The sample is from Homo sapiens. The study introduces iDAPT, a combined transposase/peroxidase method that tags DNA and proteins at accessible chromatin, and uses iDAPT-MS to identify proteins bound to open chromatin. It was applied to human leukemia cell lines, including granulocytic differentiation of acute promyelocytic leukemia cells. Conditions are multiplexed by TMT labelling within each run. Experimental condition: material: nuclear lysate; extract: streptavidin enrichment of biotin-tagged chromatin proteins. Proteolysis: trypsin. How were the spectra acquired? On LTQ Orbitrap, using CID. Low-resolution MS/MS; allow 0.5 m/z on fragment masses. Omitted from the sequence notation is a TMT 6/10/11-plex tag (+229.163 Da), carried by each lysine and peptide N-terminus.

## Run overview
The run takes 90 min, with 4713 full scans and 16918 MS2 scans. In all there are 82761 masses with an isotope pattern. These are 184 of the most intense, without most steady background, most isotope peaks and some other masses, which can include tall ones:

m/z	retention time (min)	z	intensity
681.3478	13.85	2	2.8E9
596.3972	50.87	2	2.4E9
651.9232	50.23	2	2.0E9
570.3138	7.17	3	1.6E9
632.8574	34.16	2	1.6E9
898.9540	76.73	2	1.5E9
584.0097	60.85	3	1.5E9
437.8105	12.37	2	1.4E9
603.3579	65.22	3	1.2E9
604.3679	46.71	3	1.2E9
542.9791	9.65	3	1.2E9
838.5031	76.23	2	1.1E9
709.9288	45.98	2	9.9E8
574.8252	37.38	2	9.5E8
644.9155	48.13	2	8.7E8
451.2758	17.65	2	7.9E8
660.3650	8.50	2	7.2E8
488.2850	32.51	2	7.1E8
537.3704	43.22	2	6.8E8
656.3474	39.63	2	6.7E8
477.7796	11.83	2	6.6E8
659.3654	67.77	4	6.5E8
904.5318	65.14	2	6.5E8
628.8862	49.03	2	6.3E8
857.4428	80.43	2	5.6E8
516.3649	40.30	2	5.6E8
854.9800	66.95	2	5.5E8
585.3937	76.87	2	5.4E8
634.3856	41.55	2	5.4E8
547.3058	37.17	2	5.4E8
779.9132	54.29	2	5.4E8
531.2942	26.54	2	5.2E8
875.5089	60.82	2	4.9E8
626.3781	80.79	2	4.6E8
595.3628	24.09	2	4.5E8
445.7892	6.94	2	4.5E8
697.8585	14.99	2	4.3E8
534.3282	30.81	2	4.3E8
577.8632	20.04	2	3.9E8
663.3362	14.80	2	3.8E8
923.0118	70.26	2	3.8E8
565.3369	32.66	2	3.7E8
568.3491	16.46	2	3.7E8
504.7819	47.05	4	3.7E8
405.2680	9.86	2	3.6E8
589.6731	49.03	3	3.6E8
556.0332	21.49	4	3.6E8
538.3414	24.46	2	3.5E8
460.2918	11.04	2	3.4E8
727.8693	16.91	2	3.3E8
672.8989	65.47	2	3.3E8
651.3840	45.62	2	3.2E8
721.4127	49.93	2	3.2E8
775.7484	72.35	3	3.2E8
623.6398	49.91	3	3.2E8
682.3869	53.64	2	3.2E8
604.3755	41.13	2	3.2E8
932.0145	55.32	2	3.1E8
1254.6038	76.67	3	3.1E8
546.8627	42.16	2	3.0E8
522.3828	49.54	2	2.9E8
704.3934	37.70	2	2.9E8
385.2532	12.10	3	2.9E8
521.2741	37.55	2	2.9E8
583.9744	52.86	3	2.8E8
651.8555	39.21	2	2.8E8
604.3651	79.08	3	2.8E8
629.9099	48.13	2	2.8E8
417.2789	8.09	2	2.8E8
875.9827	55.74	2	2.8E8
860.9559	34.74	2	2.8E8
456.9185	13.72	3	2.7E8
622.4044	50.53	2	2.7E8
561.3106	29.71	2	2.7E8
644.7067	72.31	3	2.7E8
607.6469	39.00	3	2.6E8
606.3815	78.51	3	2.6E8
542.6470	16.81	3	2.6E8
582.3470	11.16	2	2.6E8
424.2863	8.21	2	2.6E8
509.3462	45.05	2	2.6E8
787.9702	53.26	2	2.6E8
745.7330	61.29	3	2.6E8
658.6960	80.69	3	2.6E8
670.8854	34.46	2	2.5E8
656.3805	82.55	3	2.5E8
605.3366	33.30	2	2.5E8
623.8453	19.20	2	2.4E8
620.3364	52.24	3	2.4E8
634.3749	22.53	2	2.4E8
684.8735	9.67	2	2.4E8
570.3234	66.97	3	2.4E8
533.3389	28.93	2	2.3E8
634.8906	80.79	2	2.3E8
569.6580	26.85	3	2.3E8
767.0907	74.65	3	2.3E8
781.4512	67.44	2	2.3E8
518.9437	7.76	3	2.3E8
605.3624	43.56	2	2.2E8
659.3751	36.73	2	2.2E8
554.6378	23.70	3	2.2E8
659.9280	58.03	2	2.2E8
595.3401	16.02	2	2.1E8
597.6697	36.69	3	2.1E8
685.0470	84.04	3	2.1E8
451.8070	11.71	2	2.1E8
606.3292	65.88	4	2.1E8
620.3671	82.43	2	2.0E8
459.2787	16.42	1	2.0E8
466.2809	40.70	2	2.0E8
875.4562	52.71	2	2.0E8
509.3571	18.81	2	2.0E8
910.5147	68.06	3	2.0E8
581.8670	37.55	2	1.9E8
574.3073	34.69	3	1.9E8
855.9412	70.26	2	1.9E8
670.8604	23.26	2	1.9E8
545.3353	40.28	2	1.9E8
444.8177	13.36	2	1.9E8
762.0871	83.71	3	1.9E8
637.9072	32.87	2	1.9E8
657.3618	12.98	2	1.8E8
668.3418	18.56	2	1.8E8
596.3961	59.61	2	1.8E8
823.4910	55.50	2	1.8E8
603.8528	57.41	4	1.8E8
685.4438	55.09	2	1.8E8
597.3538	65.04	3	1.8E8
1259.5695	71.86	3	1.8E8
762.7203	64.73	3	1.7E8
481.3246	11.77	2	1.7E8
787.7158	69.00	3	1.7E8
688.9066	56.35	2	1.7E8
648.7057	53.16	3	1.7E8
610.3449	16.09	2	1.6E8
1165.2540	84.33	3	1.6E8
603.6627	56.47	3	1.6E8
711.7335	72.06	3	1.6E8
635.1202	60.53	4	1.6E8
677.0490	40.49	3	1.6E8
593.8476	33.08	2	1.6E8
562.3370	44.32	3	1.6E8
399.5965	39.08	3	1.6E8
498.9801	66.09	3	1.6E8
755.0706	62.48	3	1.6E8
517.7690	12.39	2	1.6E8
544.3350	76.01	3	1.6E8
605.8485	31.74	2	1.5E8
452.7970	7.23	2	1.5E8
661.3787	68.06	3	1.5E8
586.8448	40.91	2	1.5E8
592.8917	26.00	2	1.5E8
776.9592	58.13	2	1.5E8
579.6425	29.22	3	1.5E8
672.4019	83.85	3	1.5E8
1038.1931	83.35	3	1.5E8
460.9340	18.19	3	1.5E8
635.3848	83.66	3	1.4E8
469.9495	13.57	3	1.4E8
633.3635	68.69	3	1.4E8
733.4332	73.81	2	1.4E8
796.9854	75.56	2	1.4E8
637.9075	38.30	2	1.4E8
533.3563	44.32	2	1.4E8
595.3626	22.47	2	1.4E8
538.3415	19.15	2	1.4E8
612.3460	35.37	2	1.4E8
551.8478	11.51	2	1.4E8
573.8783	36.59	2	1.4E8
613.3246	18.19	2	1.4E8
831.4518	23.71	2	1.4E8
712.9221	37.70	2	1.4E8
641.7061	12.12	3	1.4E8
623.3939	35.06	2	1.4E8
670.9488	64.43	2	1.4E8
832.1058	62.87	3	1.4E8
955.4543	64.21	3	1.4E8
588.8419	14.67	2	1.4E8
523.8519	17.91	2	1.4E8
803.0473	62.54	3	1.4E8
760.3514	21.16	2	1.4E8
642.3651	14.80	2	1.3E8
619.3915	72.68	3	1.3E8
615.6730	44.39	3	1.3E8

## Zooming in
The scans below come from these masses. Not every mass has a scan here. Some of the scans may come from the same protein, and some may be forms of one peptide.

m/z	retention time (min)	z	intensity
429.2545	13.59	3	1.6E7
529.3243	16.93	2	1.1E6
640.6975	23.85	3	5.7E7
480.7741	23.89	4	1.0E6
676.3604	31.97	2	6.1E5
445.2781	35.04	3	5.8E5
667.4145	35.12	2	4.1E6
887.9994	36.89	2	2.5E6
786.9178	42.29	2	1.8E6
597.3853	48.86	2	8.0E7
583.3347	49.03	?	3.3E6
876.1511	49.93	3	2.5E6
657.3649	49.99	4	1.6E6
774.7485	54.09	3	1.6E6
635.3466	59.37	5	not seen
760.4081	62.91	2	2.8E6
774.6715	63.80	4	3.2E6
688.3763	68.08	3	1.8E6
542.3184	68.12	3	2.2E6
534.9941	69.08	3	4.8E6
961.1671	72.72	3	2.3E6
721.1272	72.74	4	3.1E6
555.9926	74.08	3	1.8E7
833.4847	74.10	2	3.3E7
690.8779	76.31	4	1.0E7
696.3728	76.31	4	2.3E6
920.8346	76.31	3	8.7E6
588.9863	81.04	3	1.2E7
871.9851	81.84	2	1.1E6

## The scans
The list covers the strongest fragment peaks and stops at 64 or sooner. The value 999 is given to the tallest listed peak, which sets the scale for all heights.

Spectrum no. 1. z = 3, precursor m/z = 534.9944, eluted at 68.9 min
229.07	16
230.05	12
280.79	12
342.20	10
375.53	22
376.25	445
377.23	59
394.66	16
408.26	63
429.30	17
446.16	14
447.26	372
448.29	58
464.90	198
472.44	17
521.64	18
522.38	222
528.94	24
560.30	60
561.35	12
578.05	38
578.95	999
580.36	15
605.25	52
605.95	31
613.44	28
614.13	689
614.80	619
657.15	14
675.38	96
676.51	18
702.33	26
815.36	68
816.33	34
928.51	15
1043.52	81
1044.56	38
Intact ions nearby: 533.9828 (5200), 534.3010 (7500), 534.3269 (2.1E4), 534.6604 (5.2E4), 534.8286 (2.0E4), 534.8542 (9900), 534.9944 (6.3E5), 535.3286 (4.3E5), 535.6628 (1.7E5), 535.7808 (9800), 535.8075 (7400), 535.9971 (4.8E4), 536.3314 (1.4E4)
Ion assignments:
376.25 y1
377.23 y1+i
408.26 b5(2+)
447.26 y2
448.29 y2+i
464.90 b6(2+)
522.38 b7(2+)
528.94 prec-H2O(3+)
560.30 y3
561.35 y3+i
578.95 b8(2+)
605.25 b9-H2O(2+)
614.80 b9(2+)
675.38 y4
676.51 y4+i
702.33 b4
815.36 b5
816.33 b5+i
928.51 b6
1043.52 b7
1044.56 b7+i
Peptide call: ETIEIIDLAK (99%)

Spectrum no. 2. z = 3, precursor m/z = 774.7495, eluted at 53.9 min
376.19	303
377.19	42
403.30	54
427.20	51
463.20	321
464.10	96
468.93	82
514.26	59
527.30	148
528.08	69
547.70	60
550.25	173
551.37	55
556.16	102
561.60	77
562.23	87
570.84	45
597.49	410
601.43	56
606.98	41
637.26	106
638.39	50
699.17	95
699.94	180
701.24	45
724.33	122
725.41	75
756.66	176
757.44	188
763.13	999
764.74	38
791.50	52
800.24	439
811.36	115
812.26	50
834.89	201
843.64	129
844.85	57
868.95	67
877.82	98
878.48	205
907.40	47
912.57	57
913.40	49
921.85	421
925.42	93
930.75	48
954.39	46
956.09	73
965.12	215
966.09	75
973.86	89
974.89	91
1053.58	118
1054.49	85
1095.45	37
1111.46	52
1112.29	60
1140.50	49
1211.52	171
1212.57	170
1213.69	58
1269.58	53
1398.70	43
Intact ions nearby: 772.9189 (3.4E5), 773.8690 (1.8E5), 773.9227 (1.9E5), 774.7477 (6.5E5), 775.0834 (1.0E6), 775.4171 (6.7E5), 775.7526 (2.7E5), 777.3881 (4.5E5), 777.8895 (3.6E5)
Ion assignments:
376.19 y1
377.19 y1+i
463.20 y2
464.10 y2+i
527.30 b9(2+)
550.25 y3
551.37 y3+i
556.16 b4 or y8(2+)
562.23 b10-H2O(2+) or b10-NH3(2+)
570.84 b10(2+)
597.49 b11-H2O(2+)
637.26 y4
638.39 y4+i
699.17 b12(2+)
724.33 y5
725.41 y5+i
756.66 b13(2+)
800.24 b14(2+)
811.36 y6
812.26 y6+i
843.64 b15(2+)
877.82 b16-H2O(2+)
907.40 y7-H2O
921.85 b17-H2O(2+)
925.42 y7
954.39 b8
965.12 b18-H2O(2+)
973.86 b18(2+)
1053.58 b9
1054.49 b9+i
1111.46 y8
1140.50 b10
1211.52 b11
1269.58 y10
Peptide call: PGTAPTSLVSAWNSSSSSK (99%)

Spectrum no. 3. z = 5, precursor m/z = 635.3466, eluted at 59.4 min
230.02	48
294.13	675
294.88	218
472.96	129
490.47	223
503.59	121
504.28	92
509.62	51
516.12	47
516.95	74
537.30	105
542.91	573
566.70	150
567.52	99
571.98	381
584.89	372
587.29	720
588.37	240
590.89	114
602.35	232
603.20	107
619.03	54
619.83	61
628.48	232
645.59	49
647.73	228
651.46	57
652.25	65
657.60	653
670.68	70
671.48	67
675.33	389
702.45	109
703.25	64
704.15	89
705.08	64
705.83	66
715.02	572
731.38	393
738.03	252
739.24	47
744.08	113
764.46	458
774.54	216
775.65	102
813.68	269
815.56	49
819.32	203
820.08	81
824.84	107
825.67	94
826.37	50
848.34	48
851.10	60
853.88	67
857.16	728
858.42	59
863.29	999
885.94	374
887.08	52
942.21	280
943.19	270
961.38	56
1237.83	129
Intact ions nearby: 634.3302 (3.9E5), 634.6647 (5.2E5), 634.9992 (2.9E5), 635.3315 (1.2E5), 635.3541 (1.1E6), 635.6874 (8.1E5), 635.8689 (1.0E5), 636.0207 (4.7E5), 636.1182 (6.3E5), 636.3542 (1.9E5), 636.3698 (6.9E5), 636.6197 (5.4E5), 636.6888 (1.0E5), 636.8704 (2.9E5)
Ion assignments:
472.96 y6(2+)
490.47 y2
537.30 b8(2+)
587.29 y3
588.37 y3+i
602.35 y9(2+)
702.45 y11(2+)
731.38 y12(2+)
774.54 y13(2+)
813.68 b14(2+)
815.56 y5
857.16 b15(2+)
885.94 b16(2+)
942.21 b17(2+)
Peptide call: EVSSRPSTPGLSVVSGISATSEDIPNK (99%)

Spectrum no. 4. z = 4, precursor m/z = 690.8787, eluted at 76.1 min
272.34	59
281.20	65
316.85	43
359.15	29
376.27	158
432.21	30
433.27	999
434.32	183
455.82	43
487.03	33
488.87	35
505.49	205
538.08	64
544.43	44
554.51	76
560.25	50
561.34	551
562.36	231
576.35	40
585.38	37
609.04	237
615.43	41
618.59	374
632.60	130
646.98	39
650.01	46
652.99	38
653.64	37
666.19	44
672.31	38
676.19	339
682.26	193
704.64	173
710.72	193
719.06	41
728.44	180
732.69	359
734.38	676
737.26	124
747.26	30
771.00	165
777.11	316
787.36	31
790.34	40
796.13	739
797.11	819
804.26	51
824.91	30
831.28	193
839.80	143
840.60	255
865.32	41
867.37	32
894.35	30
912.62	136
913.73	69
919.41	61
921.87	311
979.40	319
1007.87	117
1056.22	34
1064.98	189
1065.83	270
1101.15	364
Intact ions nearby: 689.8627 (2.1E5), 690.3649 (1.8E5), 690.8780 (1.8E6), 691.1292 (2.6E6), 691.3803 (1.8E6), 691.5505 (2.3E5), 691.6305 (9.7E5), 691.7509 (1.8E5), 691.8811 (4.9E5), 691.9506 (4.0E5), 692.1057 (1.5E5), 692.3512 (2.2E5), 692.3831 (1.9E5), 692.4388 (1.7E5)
Ion assignments:
281.20 y3(2+)
316.85 y4(2+)
376.27 y1
433.27 y2
434.32 y2+i
455.82 b6(2+)
505.49 b7(2+)
561.34 y3
562.36 y3+i
615.43 y4-NH3
618.59 b9(2+)
632.60 y4
676.19 b10(2+)
732.69 b11(2+)
747.26 y5
839.80 b13(2+)
912.62 b14-H2O(2+)
919.41 y7
921.87 b14(2+)
979.40 b15(2+)
1007.87 b16(2+)
1064.98 b17(2+)
Peptide call: IYPHGLVLLDLQSYDGDAQGK (99%)

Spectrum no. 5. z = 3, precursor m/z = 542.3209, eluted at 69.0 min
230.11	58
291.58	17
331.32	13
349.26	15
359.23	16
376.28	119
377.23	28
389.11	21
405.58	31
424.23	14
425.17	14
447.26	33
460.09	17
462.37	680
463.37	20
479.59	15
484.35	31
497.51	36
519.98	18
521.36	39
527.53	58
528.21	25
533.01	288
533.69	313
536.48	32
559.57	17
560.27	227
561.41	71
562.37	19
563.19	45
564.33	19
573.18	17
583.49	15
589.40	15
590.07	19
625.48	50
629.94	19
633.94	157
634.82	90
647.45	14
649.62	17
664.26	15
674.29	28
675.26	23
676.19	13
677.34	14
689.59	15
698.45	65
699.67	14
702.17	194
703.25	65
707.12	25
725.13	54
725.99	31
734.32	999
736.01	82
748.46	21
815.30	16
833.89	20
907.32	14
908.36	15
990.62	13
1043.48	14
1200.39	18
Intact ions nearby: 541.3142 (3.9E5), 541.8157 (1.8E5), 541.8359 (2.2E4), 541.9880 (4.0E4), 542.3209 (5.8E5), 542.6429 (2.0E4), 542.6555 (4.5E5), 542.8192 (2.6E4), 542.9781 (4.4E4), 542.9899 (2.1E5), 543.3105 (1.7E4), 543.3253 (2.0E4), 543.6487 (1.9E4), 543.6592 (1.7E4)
Against scan 1, this peptide measures about 21.98 Da heavier. The peaks in common include scan 1's b4, y1, y2 and y3. Moved by the same mass, divided by the ion's charge: that scan's b7(2+) to 533.69.
Ion assignments:
376.28 y1
377.23 y1+i
405.58 y5(2+)
447.26 y2
462.37 y6(2+)
533.69 b7(2+)
536.48 prec-H2O(3+)
560.27 y3
561.41 y3+i
633.94 y9(2+)
674.29 a4
702.17 b4
703.25 b4+i
Peptide call: ETIEIIDLAK + a sodium ion in place of a proton (+21.982 Da) (site open) (90%)

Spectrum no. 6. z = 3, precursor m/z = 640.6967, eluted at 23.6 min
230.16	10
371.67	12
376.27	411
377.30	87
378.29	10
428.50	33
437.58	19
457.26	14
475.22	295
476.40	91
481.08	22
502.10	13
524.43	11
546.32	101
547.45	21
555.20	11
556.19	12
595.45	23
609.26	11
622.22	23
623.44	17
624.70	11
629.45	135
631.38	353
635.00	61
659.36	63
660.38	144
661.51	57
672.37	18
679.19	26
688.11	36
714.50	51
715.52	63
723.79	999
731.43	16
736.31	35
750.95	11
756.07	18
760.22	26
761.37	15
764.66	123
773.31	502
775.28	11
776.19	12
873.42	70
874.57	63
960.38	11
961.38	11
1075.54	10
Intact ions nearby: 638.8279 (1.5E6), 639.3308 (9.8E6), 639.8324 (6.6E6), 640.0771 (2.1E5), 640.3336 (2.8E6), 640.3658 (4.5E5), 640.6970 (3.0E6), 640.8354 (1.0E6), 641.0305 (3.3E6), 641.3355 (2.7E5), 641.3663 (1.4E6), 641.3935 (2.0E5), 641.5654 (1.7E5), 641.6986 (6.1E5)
Ion assignments:
376.27 y1
377.30 y1+i
475.22 y2
476.40 y2+i
546.32 y3
547.45 y3+i
595.45 b9(2+)
659.36 b4
660.38 y4
661.51 y4+i
723.79 b12(2+)
773.31 b13(2+)
873.42 b6
1075.54 b8
Peptide call: TQTVTISDNANAVK (99%)

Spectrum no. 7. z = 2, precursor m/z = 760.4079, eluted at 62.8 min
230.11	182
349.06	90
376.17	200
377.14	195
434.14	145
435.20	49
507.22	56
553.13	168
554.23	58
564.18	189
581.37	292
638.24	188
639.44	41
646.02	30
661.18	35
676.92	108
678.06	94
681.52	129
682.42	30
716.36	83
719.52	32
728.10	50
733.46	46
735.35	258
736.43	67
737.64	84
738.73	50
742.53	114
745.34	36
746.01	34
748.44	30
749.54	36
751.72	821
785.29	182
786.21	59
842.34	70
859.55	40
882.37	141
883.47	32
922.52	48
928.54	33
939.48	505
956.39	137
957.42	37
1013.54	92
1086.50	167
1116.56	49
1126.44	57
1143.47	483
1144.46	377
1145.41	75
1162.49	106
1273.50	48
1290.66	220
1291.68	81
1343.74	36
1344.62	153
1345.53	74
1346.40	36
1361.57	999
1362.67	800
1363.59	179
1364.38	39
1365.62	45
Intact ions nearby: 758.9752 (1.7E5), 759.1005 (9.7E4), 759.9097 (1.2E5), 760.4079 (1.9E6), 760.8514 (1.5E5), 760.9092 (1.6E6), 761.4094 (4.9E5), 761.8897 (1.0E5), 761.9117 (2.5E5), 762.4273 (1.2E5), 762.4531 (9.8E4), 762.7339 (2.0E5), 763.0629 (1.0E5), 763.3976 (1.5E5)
Ion assignments:
349.06 a1
376.17 y1
377.14 b1
434.14 b2
435.20 b2+i
507.22 y2
553.13 a3
564.18 y3
581.37 b3
638.24 b4
639.44 b4+i
661.18 y4-NH3
735.35 y5
736.43 y5+i
751.72 prec-H2O(2+)
785.29 b5
786.21 b5+i
842.34 b6
882.37 y6
883.47 y6+i
939.48 y7
956.39 b7
957.42 b7+i
1013.54 b8
1086.50 y8
1143.47 y9
Peptide call: FGFGFGNGMK (99%)

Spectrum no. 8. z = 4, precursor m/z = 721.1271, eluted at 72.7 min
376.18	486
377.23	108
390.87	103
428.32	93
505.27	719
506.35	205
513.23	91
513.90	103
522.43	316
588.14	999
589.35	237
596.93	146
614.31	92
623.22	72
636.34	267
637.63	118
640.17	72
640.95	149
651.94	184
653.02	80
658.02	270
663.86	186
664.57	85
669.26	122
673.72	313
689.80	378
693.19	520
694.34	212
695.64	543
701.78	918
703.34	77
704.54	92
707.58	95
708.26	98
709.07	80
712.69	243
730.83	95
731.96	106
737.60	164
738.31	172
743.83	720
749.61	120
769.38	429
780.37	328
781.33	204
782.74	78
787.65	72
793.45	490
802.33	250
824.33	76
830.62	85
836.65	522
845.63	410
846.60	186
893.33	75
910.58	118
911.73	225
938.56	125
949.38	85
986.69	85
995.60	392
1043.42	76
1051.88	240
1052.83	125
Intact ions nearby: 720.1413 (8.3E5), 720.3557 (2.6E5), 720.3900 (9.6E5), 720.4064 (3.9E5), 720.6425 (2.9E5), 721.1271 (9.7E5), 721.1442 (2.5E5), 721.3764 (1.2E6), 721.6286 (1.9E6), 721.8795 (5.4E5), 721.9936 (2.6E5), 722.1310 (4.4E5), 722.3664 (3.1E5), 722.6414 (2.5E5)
Ion assignments:
376.18 y1
377.23 y1+i
390.87 y5(2+)
505.27 y2
506.35 y2+i
636.34 y3
640.17 b11(2+)
693.19 y4
694.34 y4+i
704.54 b12(2+)
738.31 y11(2+)
780.37 y5
781.33 y5+i
802.33 y12(2+)
845.63 y13(2+)
893.33 y6
938.56 b16(2+)
1043.42 b9-H2O
Peptide call: TSAVPSTSTMSQEPELLISGMEK (99%)

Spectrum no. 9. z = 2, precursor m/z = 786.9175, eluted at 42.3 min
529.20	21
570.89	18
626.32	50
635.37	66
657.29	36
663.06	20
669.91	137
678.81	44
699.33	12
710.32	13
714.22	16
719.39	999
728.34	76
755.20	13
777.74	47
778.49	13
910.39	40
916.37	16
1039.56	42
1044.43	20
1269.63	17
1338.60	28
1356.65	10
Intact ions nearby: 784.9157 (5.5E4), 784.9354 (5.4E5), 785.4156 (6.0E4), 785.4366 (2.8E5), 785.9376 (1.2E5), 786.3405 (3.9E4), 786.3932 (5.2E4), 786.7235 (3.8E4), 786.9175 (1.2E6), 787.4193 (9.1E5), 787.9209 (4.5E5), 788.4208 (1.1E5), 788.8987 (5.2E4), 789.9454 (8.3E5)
Ion assignments:
529.20 b3
657.29 b4
777.74 prec-H2O(2+)
910.39 b7
1039.56 b8
1044.43 y10
1269.63 b10
1338.60 b11-H2O
1356.65 b11
Peptide call: EGLQGPVETESVV (90%)

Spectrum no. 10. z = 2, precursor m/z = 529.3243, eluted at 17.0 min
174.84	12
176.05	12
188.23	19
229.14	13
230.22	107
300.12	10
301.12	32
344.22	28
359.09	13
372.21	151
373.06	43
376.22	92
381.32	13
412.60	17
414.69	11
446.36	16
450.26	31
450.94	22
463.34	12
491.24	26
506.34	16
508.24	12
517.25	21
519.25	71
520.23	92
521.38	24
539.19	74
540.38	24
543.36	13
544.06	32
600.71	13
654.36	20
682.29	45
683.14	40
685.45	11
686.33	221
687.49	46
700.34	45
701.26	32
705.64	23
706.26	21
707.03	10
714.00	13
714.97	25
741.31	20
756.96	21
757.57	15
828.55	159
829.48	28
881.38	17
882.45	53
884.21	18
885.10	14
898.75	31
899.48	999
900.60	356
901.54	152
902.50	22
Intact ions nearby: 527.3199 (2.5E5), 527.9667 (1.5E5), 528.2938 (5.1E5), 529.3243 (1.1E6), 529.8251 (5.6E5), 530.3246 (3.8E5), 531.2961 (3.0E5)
Ion assignments: -
Peptide call: unknown

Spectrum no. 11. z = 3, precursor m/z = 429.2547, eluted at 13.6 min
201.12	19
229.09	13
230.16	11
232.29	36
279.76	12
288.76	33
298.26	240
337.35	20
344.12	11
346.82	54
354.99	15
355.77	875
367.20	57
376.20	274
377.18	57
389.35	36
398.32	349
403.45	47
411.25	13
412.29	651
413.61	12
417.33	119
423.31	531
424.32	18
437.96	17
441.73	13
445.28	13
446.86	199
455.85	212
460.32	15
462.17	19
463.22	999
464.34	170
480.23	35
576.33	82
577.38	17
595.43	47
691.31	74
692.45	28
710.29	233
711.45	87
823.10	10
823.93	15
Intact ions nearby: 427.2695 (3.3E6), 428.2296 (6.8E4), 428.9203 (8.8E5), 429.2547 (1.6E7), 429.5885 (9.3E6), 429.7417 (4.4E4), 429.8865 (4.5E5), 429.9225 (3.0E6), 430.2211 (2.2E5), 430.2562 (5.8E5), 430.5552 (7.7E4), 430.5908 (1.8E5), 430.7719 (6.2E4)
Ion assignments:
232.29 y2(2+)
288.76 y3(2+)
298.26 b3(2+)
355.77 b4(2+)
367.20 b1
376.20 y1
377.18 y1+i
412.29 b5(2+)
423.31 prec-H2O(3+)
446.86 b6-H2O(2+)
455.85 b6(2+)
463.22 y2
464.34 y2+i
480.23 b2
576.33 y3
577.38 y3+i
595.43 b3
691.31 y4
692.45 y4+i
710.29 b4
711.45 b4+i
Peptide call: HLDDLSK (99%)

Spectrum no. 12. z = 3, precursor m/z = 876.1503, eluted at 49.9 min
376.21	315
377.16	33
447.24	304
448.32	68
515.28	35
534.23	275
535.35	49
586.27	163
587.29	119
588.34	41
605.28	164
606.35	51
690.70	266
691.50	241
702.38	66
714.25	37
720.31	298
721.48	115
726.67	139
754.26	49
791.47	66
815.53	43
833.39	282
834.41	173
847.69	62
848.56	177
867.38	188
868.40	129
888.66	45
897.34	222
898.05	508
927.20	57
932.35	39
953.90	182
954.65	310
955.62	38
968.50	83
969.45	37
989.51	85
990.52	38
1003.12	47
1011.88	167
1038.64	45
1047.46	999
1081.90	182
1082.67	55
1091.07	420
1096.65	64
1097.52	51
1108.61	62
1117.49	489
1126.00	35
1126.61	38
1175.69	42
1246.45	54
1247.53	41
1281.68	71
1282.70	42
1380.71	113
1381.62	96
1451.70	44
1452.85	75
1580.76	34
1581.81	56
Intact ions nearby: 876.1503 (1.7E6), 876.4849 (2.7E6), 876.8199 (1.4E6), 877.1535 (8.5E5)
Ion assignments:
376.21 y1
377.16 y1+i
447.24 y2
448.32 y2+i
515.28 b3
534.23 y3
535.35 y3+i
586.27 b4
605.28 y4
606.35 y4+i
690.70 b12(2+)
702.38 y5-H2O
720.31 y5
721.48 y5+i
726.67 b13(2+)
754.26 b6
833.39 y6
834.41 y6+i
867.38 b7
868.40 b7+i
897.34 b17(2+)
932.35 y7
953.90 b18(2+)
968.50 b8
969.45 b8+i
989.51 y8
990.52 y8+i
1011.88 b19(2+) or y19-H2O(2+)
1047.46 b20(2+)
1091.07 b21(2+) or y21-H2O(2+)
1096.65 b9
1097.52 b9+i
1117.49 b22-H2O(2+)
1126.00 b22(2+)
1175.69 y10
1246.45 y11
1247.53 y11+i
1281.68 b11
1282.70 b11+i
1380.71 b12
1381.62 b12+i
1451.70 b13
1580.76 b14
Peptide call: PTSAPAITQGQVAEGGVLDASAK (99%)

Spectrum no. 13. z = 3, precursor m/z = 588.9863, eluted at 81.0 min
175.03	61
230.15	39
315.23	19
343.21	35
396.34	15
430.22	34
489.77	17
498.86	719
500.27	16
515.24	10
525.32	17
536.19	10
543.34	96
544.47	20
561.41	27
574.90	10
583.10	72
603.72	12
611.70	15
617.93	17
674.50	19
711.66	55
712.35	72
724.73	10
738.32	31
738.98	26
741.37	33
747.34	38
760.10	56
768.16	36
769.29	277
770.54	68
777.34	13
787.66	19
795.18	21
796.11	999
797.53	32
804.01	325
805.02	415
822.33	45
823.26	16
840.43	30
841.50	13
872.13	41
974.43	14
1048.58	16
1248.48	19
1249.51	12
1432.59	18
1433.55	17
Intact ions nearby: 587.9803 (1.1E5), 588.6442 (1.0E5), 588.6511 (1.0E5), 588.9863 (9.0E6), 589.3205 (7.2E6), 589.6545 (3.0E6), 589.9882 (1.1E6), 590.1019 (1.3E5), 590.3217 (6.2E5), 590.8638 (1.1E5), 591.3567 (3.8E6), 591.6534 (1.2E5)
Ion assignments: -
Peptide call: none found

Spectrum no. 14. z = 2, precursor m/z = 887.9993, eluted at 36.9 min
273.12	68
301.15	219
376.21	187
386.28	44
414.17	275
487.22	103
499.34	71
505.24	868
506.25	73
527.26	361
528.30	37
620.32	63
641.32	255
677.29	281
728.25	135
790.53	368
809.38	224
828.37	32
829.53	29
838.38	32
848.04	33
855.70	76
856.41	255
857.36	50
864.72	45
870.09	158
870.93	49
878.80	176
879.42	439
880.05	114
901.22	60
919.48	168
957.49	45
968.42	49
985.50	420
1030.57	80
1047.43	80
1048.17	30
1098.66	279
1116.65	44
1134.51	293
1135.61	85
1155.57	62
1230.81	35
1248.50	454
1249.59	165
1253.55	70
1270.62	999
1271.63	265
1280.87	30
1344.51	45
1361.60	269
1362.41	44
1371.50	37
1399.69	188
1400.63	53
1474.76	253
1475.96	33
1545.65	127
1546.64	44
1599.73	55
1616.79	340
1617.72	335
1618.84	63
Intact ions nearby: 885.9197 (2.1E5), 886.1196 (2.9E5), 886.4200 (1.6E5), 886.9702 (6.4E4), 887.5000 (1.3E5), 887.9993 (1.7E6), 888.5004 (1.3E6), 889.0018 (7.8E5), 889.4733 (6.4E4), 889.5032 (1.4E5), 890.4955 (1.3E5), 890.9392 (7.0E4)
Ion assignments:
273.12 a1
301.15 b1
376.21 y1
386.28 a2
414.17 b2
487.22 y2-H2O
499.34 a3
505.24 y2
506.25 y2+i
527.26 b3
528.30 b3+i
620.32 y3
641.32 b4
677.29 y4
728.25 b5
790.53 y5
828.37 a6
838.38 b6-H2O
856.41 b6
857.36 b6+i
878.80 prec-H2O(2+)
919.48 y6
957.49 a7
968.42 b7-NH3
985.50 b7
1047.43 y7
1098.66 b8
1116.65 y8-H2O
1134.51 y8
1135.61 y8+i
1155.57 b9
1248.50 y9
1249.59 y9+i
1253.55 b10-NH3
1270.62 b10
1271.63 b10+i
1361.60 y10
1362.41 y10+i
1399.69 b11
1400.63 b11+i
1474.76 y11
Peptide call: ALINSQELGDEK (99%)

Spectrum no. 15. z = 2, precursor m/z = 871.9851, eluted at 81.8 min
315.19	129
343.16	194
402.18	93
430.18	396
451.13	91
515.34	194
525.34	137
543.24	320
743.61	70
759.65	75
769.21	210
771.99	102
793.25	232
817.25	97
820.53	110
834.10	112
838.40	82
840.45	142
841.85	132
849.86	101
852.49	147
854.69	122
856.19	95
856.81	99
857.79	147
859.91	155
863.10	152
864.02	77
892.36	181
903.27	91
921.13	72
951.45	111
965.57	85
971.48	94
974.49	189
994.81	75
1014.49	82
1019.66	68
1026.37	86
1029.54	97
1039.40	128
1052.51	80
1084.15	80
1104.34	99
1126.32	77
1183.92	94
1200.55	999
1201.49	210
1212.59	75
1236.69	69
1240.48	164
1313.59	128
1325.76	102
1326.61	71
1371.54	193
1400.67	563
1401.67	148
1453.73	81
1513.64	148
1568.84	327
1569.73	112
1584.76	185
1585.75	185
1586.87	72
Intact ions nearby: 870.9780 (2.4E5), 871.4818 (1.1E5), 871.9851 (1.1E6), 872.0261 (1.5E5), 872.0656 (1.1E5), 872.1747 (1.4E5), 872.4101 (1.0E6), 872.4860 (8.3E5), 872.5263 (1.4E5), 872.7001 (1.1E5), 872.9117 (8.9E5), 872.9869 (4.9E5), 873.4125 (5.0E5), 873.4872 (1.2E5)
Ion assignments:
315.19 a1
343.16 b1
402.18 a2
430.18 b2
515.34 a3
525.34 b3-H2O
543.24 b3
840.45 b6
863.10 prec-H2O(2+)
971.48 b7
974.49 y8
1200.55 y10
1201.49 y10+i
1212.59 b9
1313.59 y11
1325.76 b10
1326.61 b10+i
1400.67 y12
1401.67 y12+i
1453.73 b11
1568.84 b12
1569.73 b12+i
Peptide call: ISLPEAMQLLQDR (99%)

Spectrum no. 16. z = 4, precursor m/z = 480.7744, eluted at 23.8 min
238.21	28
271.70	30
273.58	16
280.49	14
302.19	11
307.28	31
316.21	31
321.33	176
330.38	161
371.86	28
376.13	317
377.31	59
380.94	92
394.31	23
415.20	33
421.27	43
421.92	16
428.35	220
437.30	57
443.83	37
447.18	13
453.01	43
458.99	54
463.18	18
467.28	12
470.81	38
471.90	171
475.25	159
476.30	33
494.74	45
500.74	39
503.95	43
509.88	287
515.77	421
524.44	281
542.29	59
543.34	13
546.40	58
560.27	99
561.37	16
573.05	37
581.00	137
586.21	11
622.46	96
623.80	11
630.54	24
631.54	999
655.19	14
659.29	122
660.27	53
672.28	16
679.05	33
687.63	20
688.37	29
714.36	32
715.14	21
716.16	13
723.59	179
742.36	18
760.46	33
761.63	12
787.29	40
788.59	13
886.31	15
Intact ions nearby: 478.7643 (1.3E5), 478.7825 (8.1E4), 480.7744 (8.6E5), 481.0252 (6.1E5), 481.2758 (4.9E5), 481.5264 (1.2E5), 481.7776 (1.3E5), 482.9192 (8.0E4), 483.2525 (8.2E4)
The same neutral mass as scan 6, at another charge and at about the same time. Recurring here: that scan's b4, b12(2+), y1, y2 and y3.
Ion assignments:
330.38 b4(2+) or y4(2+)
376.13 y1
377.31 y1+i
471.90 b7-H2O(2+) or y7-H2O(2+)
475.25 y2
476.30 y2+i
524.44 y8(2+)
542.29 b3-H2O
543.34 b3-H2O+i
546.40 y3
560.27 b3
561.37 b3+i
581.00 y9(2+)
631.54 y10(2+)
659.29 b4
723.59 b12(2+)
760.46 b5
761.63 b5+i
Peptide call: TQTVTISDNANAVK (99%)

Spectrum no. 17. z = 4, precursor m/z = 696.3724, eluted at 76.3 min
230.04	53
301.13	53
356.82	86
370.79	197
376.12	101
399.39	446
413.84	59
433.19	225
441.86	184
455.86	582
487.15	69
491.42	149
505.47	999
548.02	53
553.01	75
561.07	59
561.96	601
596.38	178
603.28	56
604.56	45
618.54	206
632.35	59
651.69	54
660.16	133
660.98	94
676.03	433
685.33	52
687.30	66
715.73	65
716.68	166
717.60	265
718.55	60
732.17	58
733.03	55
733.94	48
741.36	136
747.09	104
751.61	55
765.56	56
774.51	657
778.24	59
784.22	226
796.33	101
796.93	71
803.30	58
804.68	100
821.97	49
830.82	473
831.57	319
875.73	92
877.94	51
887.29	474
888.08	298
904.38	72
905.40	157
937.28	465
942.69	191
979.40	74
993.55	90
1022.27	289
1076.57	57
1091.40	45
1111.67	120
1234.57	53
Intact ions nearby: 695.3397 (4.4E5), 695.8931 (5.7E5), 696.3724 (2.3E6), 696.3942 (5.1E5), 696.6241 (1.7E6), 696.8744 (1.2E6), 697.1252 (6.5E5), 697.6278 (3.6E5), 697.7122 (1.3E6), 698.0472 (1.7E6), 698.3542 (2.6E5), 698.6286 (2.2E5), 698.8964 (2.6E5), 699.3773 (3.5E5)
Relative to scan 4, this peptide measures about 21.97 Da heavier. The peaks in common include that scan's b6(2+), b7(2+), b9(2+), b10(2+), y1, y2 and y4.
Ion assignments:
370.79 b4(2+)
376.12 y1
399.39 b5(2+)
433.19 y2
455.86 b6(2+)
505.47 b7(2+)
561.96 b8(2+)
596.38 y9(2+)
603.28 b3
618.54 b9(2+)
632.35 y4
660.16 y10(2+)
676.03 b10(2+)
716.68 y11(2+)
774.51 y12(2+)
796.33 b12(2+)
804.68 y6
821.97 y13-H2O(2+)
830.82 y13(2+)
887.29 y14(2+)
937.28 y15(2+)
993.55 y16(2+)
1022.27 y17(2+)
1111.67 b18(2+)
Peptide call: IYPHGLVLLDLQSYDGDAQGK, carrying a sodium ion in place of a proton (+21.982 Da) at an undetermined site (90%)

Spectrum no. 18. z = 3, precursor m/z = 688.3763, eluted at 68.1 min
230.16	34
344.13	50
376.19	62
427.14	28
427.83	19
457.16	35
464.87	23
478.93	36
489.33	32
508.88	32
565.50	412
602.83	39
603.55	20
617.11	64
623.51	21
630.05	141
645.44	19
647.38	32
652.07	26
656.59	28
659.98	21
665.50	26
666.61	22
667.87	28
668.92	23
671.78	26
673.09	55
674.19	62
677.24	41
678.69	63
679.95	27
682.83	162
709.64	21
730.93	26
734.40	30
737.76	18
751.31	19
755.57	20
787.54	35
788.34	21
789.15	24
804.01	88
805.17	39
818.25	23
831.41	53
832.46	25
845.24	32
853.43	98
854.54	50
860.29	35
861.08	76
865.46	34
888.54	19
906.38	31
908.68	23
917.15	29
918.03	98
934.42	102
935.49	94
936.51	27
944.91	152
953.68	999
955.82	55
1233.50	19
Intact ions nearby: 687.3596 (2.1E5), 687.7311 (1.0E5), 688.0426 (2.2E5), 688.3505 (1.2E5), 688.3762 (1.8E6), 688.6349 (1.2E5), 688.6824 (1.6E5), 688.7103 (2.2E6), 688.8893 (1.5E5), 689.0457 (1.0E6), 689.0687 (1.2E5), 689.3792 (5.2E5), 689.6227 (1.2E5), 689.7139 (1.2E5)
Ion assignments: -
Peptide call: unidentified

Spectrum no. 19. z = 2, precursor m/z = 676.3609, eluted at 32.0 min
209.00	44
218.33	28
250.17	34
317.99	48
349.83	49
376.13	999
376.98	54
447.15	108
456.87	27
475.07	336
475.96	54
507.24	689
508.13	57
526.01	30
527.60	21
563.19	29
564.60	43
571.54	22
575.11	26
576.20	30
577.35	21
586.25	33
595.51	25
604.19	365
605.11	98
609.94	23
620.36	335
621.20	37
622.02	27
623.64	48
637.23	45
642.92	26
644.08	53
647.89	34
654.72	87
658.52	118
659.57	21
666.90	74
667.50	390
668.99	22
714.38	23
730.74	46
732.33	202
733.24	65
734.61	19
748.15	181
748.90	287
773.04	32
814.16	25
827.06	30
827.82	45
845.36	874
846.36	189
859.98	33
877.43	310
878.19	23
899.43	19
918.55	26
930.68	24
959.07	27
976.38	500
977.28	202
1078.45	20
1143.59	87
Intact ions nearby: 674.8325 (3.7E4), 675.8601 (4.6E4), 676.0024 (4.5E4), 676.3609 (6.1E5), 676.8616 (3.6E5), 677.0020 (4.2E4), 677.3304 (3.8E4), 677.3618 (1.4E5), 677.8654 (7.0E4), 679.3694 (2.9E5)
Ion assignments: -
Peptide call: unassigned

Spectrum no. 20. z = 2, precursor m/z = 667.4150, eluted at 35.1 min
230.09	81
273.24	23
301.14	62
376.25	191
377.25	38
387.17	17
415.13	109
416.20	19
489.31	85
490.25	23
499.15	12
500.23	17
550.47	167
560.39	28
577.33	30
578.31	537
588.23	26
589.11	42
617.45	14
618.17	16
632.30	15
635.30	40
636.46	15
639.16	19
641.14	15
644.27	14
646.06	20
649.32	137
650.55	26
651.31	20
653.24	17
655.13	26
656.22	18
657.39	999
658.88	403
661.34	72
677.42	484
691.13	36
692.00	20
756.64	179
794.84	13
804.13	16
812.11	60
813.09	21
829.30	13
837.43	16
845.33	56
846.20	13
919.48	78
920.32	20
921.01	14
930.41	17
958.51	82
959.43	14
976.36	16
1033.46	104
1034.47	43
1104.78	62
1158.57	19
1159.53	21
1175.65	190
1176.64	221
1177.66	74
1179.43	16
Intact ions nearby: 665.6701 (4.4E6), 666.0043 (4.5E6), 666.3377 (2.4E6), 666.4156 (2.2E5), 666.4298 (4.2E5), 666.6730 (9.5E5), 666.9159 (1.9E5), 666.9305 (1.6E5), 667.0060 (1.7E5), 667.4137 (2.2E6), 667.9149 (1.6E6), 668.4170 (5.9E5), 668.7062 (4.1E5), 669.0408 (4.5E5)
Ion assignments:
273.24 a1
301.14 b1
376.25 y1
377.25 y1+i
415.13 b2
416.20 b2+i
489.31 y2
490.25 y2+i
550.47 a3
560.39 y3
578.31 b3
649.32 a4
657.39 y4
677.42 b4
756.64 y5
845.33 b6
846.20 b6+i
919.48 y6
920.32 y6+i
958.51 b7
959.43 b7+i
1033.46 y7
1034.47 y7+i
Peptide call: ANYVPALK (99%)

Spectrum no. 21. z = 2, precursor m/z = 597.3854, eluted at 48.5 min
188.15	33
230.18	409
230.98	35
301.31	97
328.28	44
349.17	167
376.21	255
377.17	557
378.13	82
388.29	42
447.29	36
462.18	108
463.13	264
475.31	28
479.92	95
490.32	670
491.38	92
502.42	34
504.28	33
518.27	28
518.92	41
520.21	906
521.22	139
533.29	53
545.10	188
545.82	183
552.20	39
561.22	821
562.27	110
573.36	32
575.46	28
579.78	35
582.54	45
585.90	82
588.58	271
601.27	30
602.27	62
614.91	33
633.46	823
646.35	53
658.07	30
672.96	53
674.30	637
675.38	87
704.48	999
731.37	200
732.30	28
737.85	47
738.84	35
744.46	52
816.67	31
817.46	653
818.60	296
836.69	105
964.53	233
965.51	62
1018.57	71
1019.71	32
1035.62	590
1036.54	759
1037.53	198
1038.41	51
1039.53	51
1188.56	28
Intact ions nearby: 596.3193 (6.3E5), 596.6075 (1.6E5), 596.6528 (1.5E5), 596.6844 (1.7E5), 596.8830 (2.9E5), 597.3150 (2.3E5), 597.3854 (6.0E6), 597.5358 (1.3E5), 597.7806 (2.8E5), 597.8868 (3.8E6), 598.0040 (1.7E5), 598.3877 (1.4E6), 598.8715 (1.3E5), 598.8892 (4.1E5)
Ion assignments:
349.17 a1
376.21 y1
377.17 b1
378.13 b1+i
462.18 a2
463.13 y2
490.32 b2
491.38 b2+i
520.21 y3
521.22 y3+i
533.29 a3
561.22 b3
562.27 b3+i
588.58 prec-H2O(2+)
633.46 y4
646.35 a4
674.30 b4
675.38 b4+i
704.48 y5
731.37 b5
732.30 b5+i
817.46 y6
818.60 y6+i
Peptide call: FLALGSK (60%); alternatively FIALGSK (40%)

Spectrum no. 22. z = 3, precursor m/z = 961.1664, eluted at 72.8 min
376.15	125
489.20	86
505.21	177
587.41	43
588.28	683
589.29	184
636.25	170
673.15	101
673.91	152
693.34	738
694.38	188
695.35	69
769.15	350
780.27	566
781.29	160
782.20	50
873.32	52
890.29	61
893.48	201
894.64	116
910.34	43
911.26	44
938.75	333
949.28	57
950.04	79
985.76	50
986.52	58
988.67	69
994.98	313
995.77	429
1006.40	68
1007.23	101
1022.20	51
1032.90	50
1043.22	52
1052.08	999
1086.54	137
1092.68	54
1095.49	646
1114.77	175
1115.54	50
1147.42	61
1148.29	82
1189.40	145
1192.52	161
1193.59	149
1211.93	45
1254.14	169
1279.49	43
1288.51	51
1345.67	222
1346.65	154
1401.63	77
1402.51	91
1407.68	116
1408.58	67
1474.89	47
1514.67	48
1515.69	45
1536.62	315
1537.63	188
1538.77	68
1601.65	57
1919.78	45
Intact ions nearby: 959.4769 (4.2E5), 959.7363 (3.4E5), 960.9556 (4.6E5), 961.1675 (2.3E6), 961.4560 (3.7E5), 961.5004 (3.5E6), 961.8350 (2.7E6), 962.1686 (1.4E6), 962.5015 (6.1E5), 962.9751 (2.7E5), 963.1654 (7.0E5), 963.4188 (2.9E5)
Same neutral mass as scan 8, in a different charge state and at about the same time. Recurring here: that scan's b16(2+), y1, y2, y3, y4, y5 and y6.
Ion assignments:
376.15 y1
489.20 b3
505.21 y2
588.28 b4
589.29 b4+i
636.25 y3
693.34 y4
694.38 y4+i
769.15 b13(2+)
780.27 y5
781.29 y5+i
893.48 y6
894.64 y6+i
938.75 b16(2+)
994.98 b17(2+)
1006.40 y7
1086.54 b19-H2O(2+) or b19-NH3(2+)
1095.49 b19(2+)
1114.77 b20-H2O(2+)
1147.42 y19(2+)
1189.40 b21(2+)
1192.52 b10
1193.59 b10+i
1279.49 b11
1345.67 y10
1346.65 y10+i
1407.68 b12
1408.58 b12+i
1474.89 y11
1536.62 b13
1537.63 b13+i
Peptide call: TSAVPSTSTMSQEPELLISGMEK (99%)

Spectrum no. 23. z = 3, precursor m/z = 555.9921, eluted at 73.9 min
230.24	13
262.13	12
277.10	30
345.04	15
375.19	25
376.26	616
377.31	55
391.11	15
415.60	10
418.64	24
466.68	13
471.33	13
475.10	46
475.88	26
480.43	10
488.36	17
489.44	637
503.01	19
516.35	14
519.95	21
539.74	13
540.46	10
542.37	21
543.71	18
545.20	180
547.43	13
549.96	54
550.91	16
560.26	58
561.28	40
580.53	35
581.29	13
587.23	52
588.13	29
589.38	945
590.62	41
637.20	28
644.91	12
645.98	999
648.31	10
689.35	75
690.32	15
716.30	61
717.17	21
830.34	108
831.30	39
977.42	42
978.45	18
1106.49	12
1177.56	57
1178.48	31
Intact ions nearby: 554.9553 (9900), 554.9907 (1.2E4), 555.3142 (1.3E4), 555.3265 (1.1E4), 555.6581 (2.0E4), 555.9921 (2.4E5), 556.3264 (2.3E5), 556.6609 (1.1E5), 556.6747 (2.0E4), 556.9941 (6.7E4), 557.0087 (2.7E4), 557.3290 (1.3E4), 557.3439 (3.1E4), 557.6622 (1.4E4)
Ion assignments:
376.26 y1
377.31 y1+i
418.64 y5(2+)
489.44 b6(2+) or y2
542.37 y3-H2O
545.20 b7-H2O(2+) or b7-NH3(2+)
549.96 prec-H2O(3+)
560.26 y3
587.23 b3
589.38 b8(2+)
645.98 b9(2+)
689.35 y4
690.32 y4+i
716.30 b4
717.17 b4+i
830.34 b5
831.30 b5+i
977.42 b6
978.45 b6+i
1106.49 b7
1177.56 b8
1178.48 b8+i
Peptide call: MIIENFEALK (99%)

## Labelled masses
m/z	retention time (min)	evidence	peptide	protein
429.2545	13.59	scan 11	HLDDLSK	PWP2
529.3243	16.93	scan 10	not assigned	-
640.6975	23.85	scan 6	TQTVTISDNANAVK	EPB41
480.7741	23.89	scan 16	TQTVTISDNANAVK	EPB41
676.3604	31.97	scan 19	not assigned	-
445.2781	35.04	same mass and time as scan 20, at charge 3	ANYVPALK	AHCTF1
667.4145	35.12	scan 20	ANYVPALK	AHCTF1
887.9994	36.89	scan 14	ALINSQELGDEK	ING2
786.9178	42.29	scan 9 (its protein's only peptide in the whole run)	EGLQGPVETESVV	SLC45A4 (rests on one peptide)
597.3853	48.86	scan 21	FLALGSK (I or L uncertain)	EPB41 (or a close relative)
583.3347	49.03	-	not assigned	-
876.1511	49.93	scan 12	PTSAPAITQGQVAEGGVLDASAK	EPB41
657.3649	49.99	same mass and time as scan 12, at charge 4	PTSAPAITQGQVAEGGVLDASAK	EPB41
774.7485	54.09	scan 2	PGTAPTSLVSAWNSSSSSK	ZNF598
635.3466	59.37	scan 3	EVSSRPSTPGLSVVSGISATSEDIPNK	GAPVD1
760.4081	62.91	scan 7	FGFGFGNGMK	AKAP8L
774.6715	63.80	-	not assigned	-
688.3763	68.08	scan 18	not assigned	-
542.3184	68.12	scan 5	ETIEIIDLAK + a sodium ion in place of a proton (+21.982 Da) (site open)	KIF21A
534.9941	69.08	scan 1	ETIEIIDLAK	KIF21A
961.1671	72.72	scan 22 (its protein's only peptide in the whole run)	TSAVPSTSTMSQEPELLISGMEK	STING1 (rests on one peptide)
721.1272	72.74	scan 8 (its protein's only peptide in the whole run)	TSAVPSTSTMSQEPELLISGMEK	STING1 (rests on one peptide)
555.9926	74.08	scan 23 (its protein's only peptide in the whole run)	MIIENFEALK	RBM26 (rests on one peptide)
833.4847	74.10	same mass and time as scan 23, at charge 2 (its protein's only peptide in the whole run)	MIIENFEALK	RBM26 (rests on one peptide)
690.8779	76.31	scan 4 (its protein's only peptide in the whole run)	IYPHGLVLLDLQSYDGDAQGK	SMS (rests on one peptide)
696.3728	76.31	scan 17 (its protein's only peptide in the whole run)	IYPHGLVLLDLQSYDGDAQGK with a sodium ion in place of a proton (+21.982 Da); the site is not settled	SMS (rests on one peptide)
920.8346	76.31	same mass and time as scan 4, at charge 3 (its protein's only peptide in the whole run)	IYPHGLVLLDLQSYDGDAQGK	SMS (rests on one peptide)
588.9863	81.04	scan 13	not assigned	-
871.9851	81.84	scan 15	ISLPEAMQLLQDR	TSR1

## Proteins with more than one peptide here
- Scans 6, 12, 16 and 21: 3 peptides of Protein 4.1 (EPB41, P11171). These scans cover residues 500-506, 558-580 and 734-747 of its 864 residues. 1 of the peptides could also come from a close relative.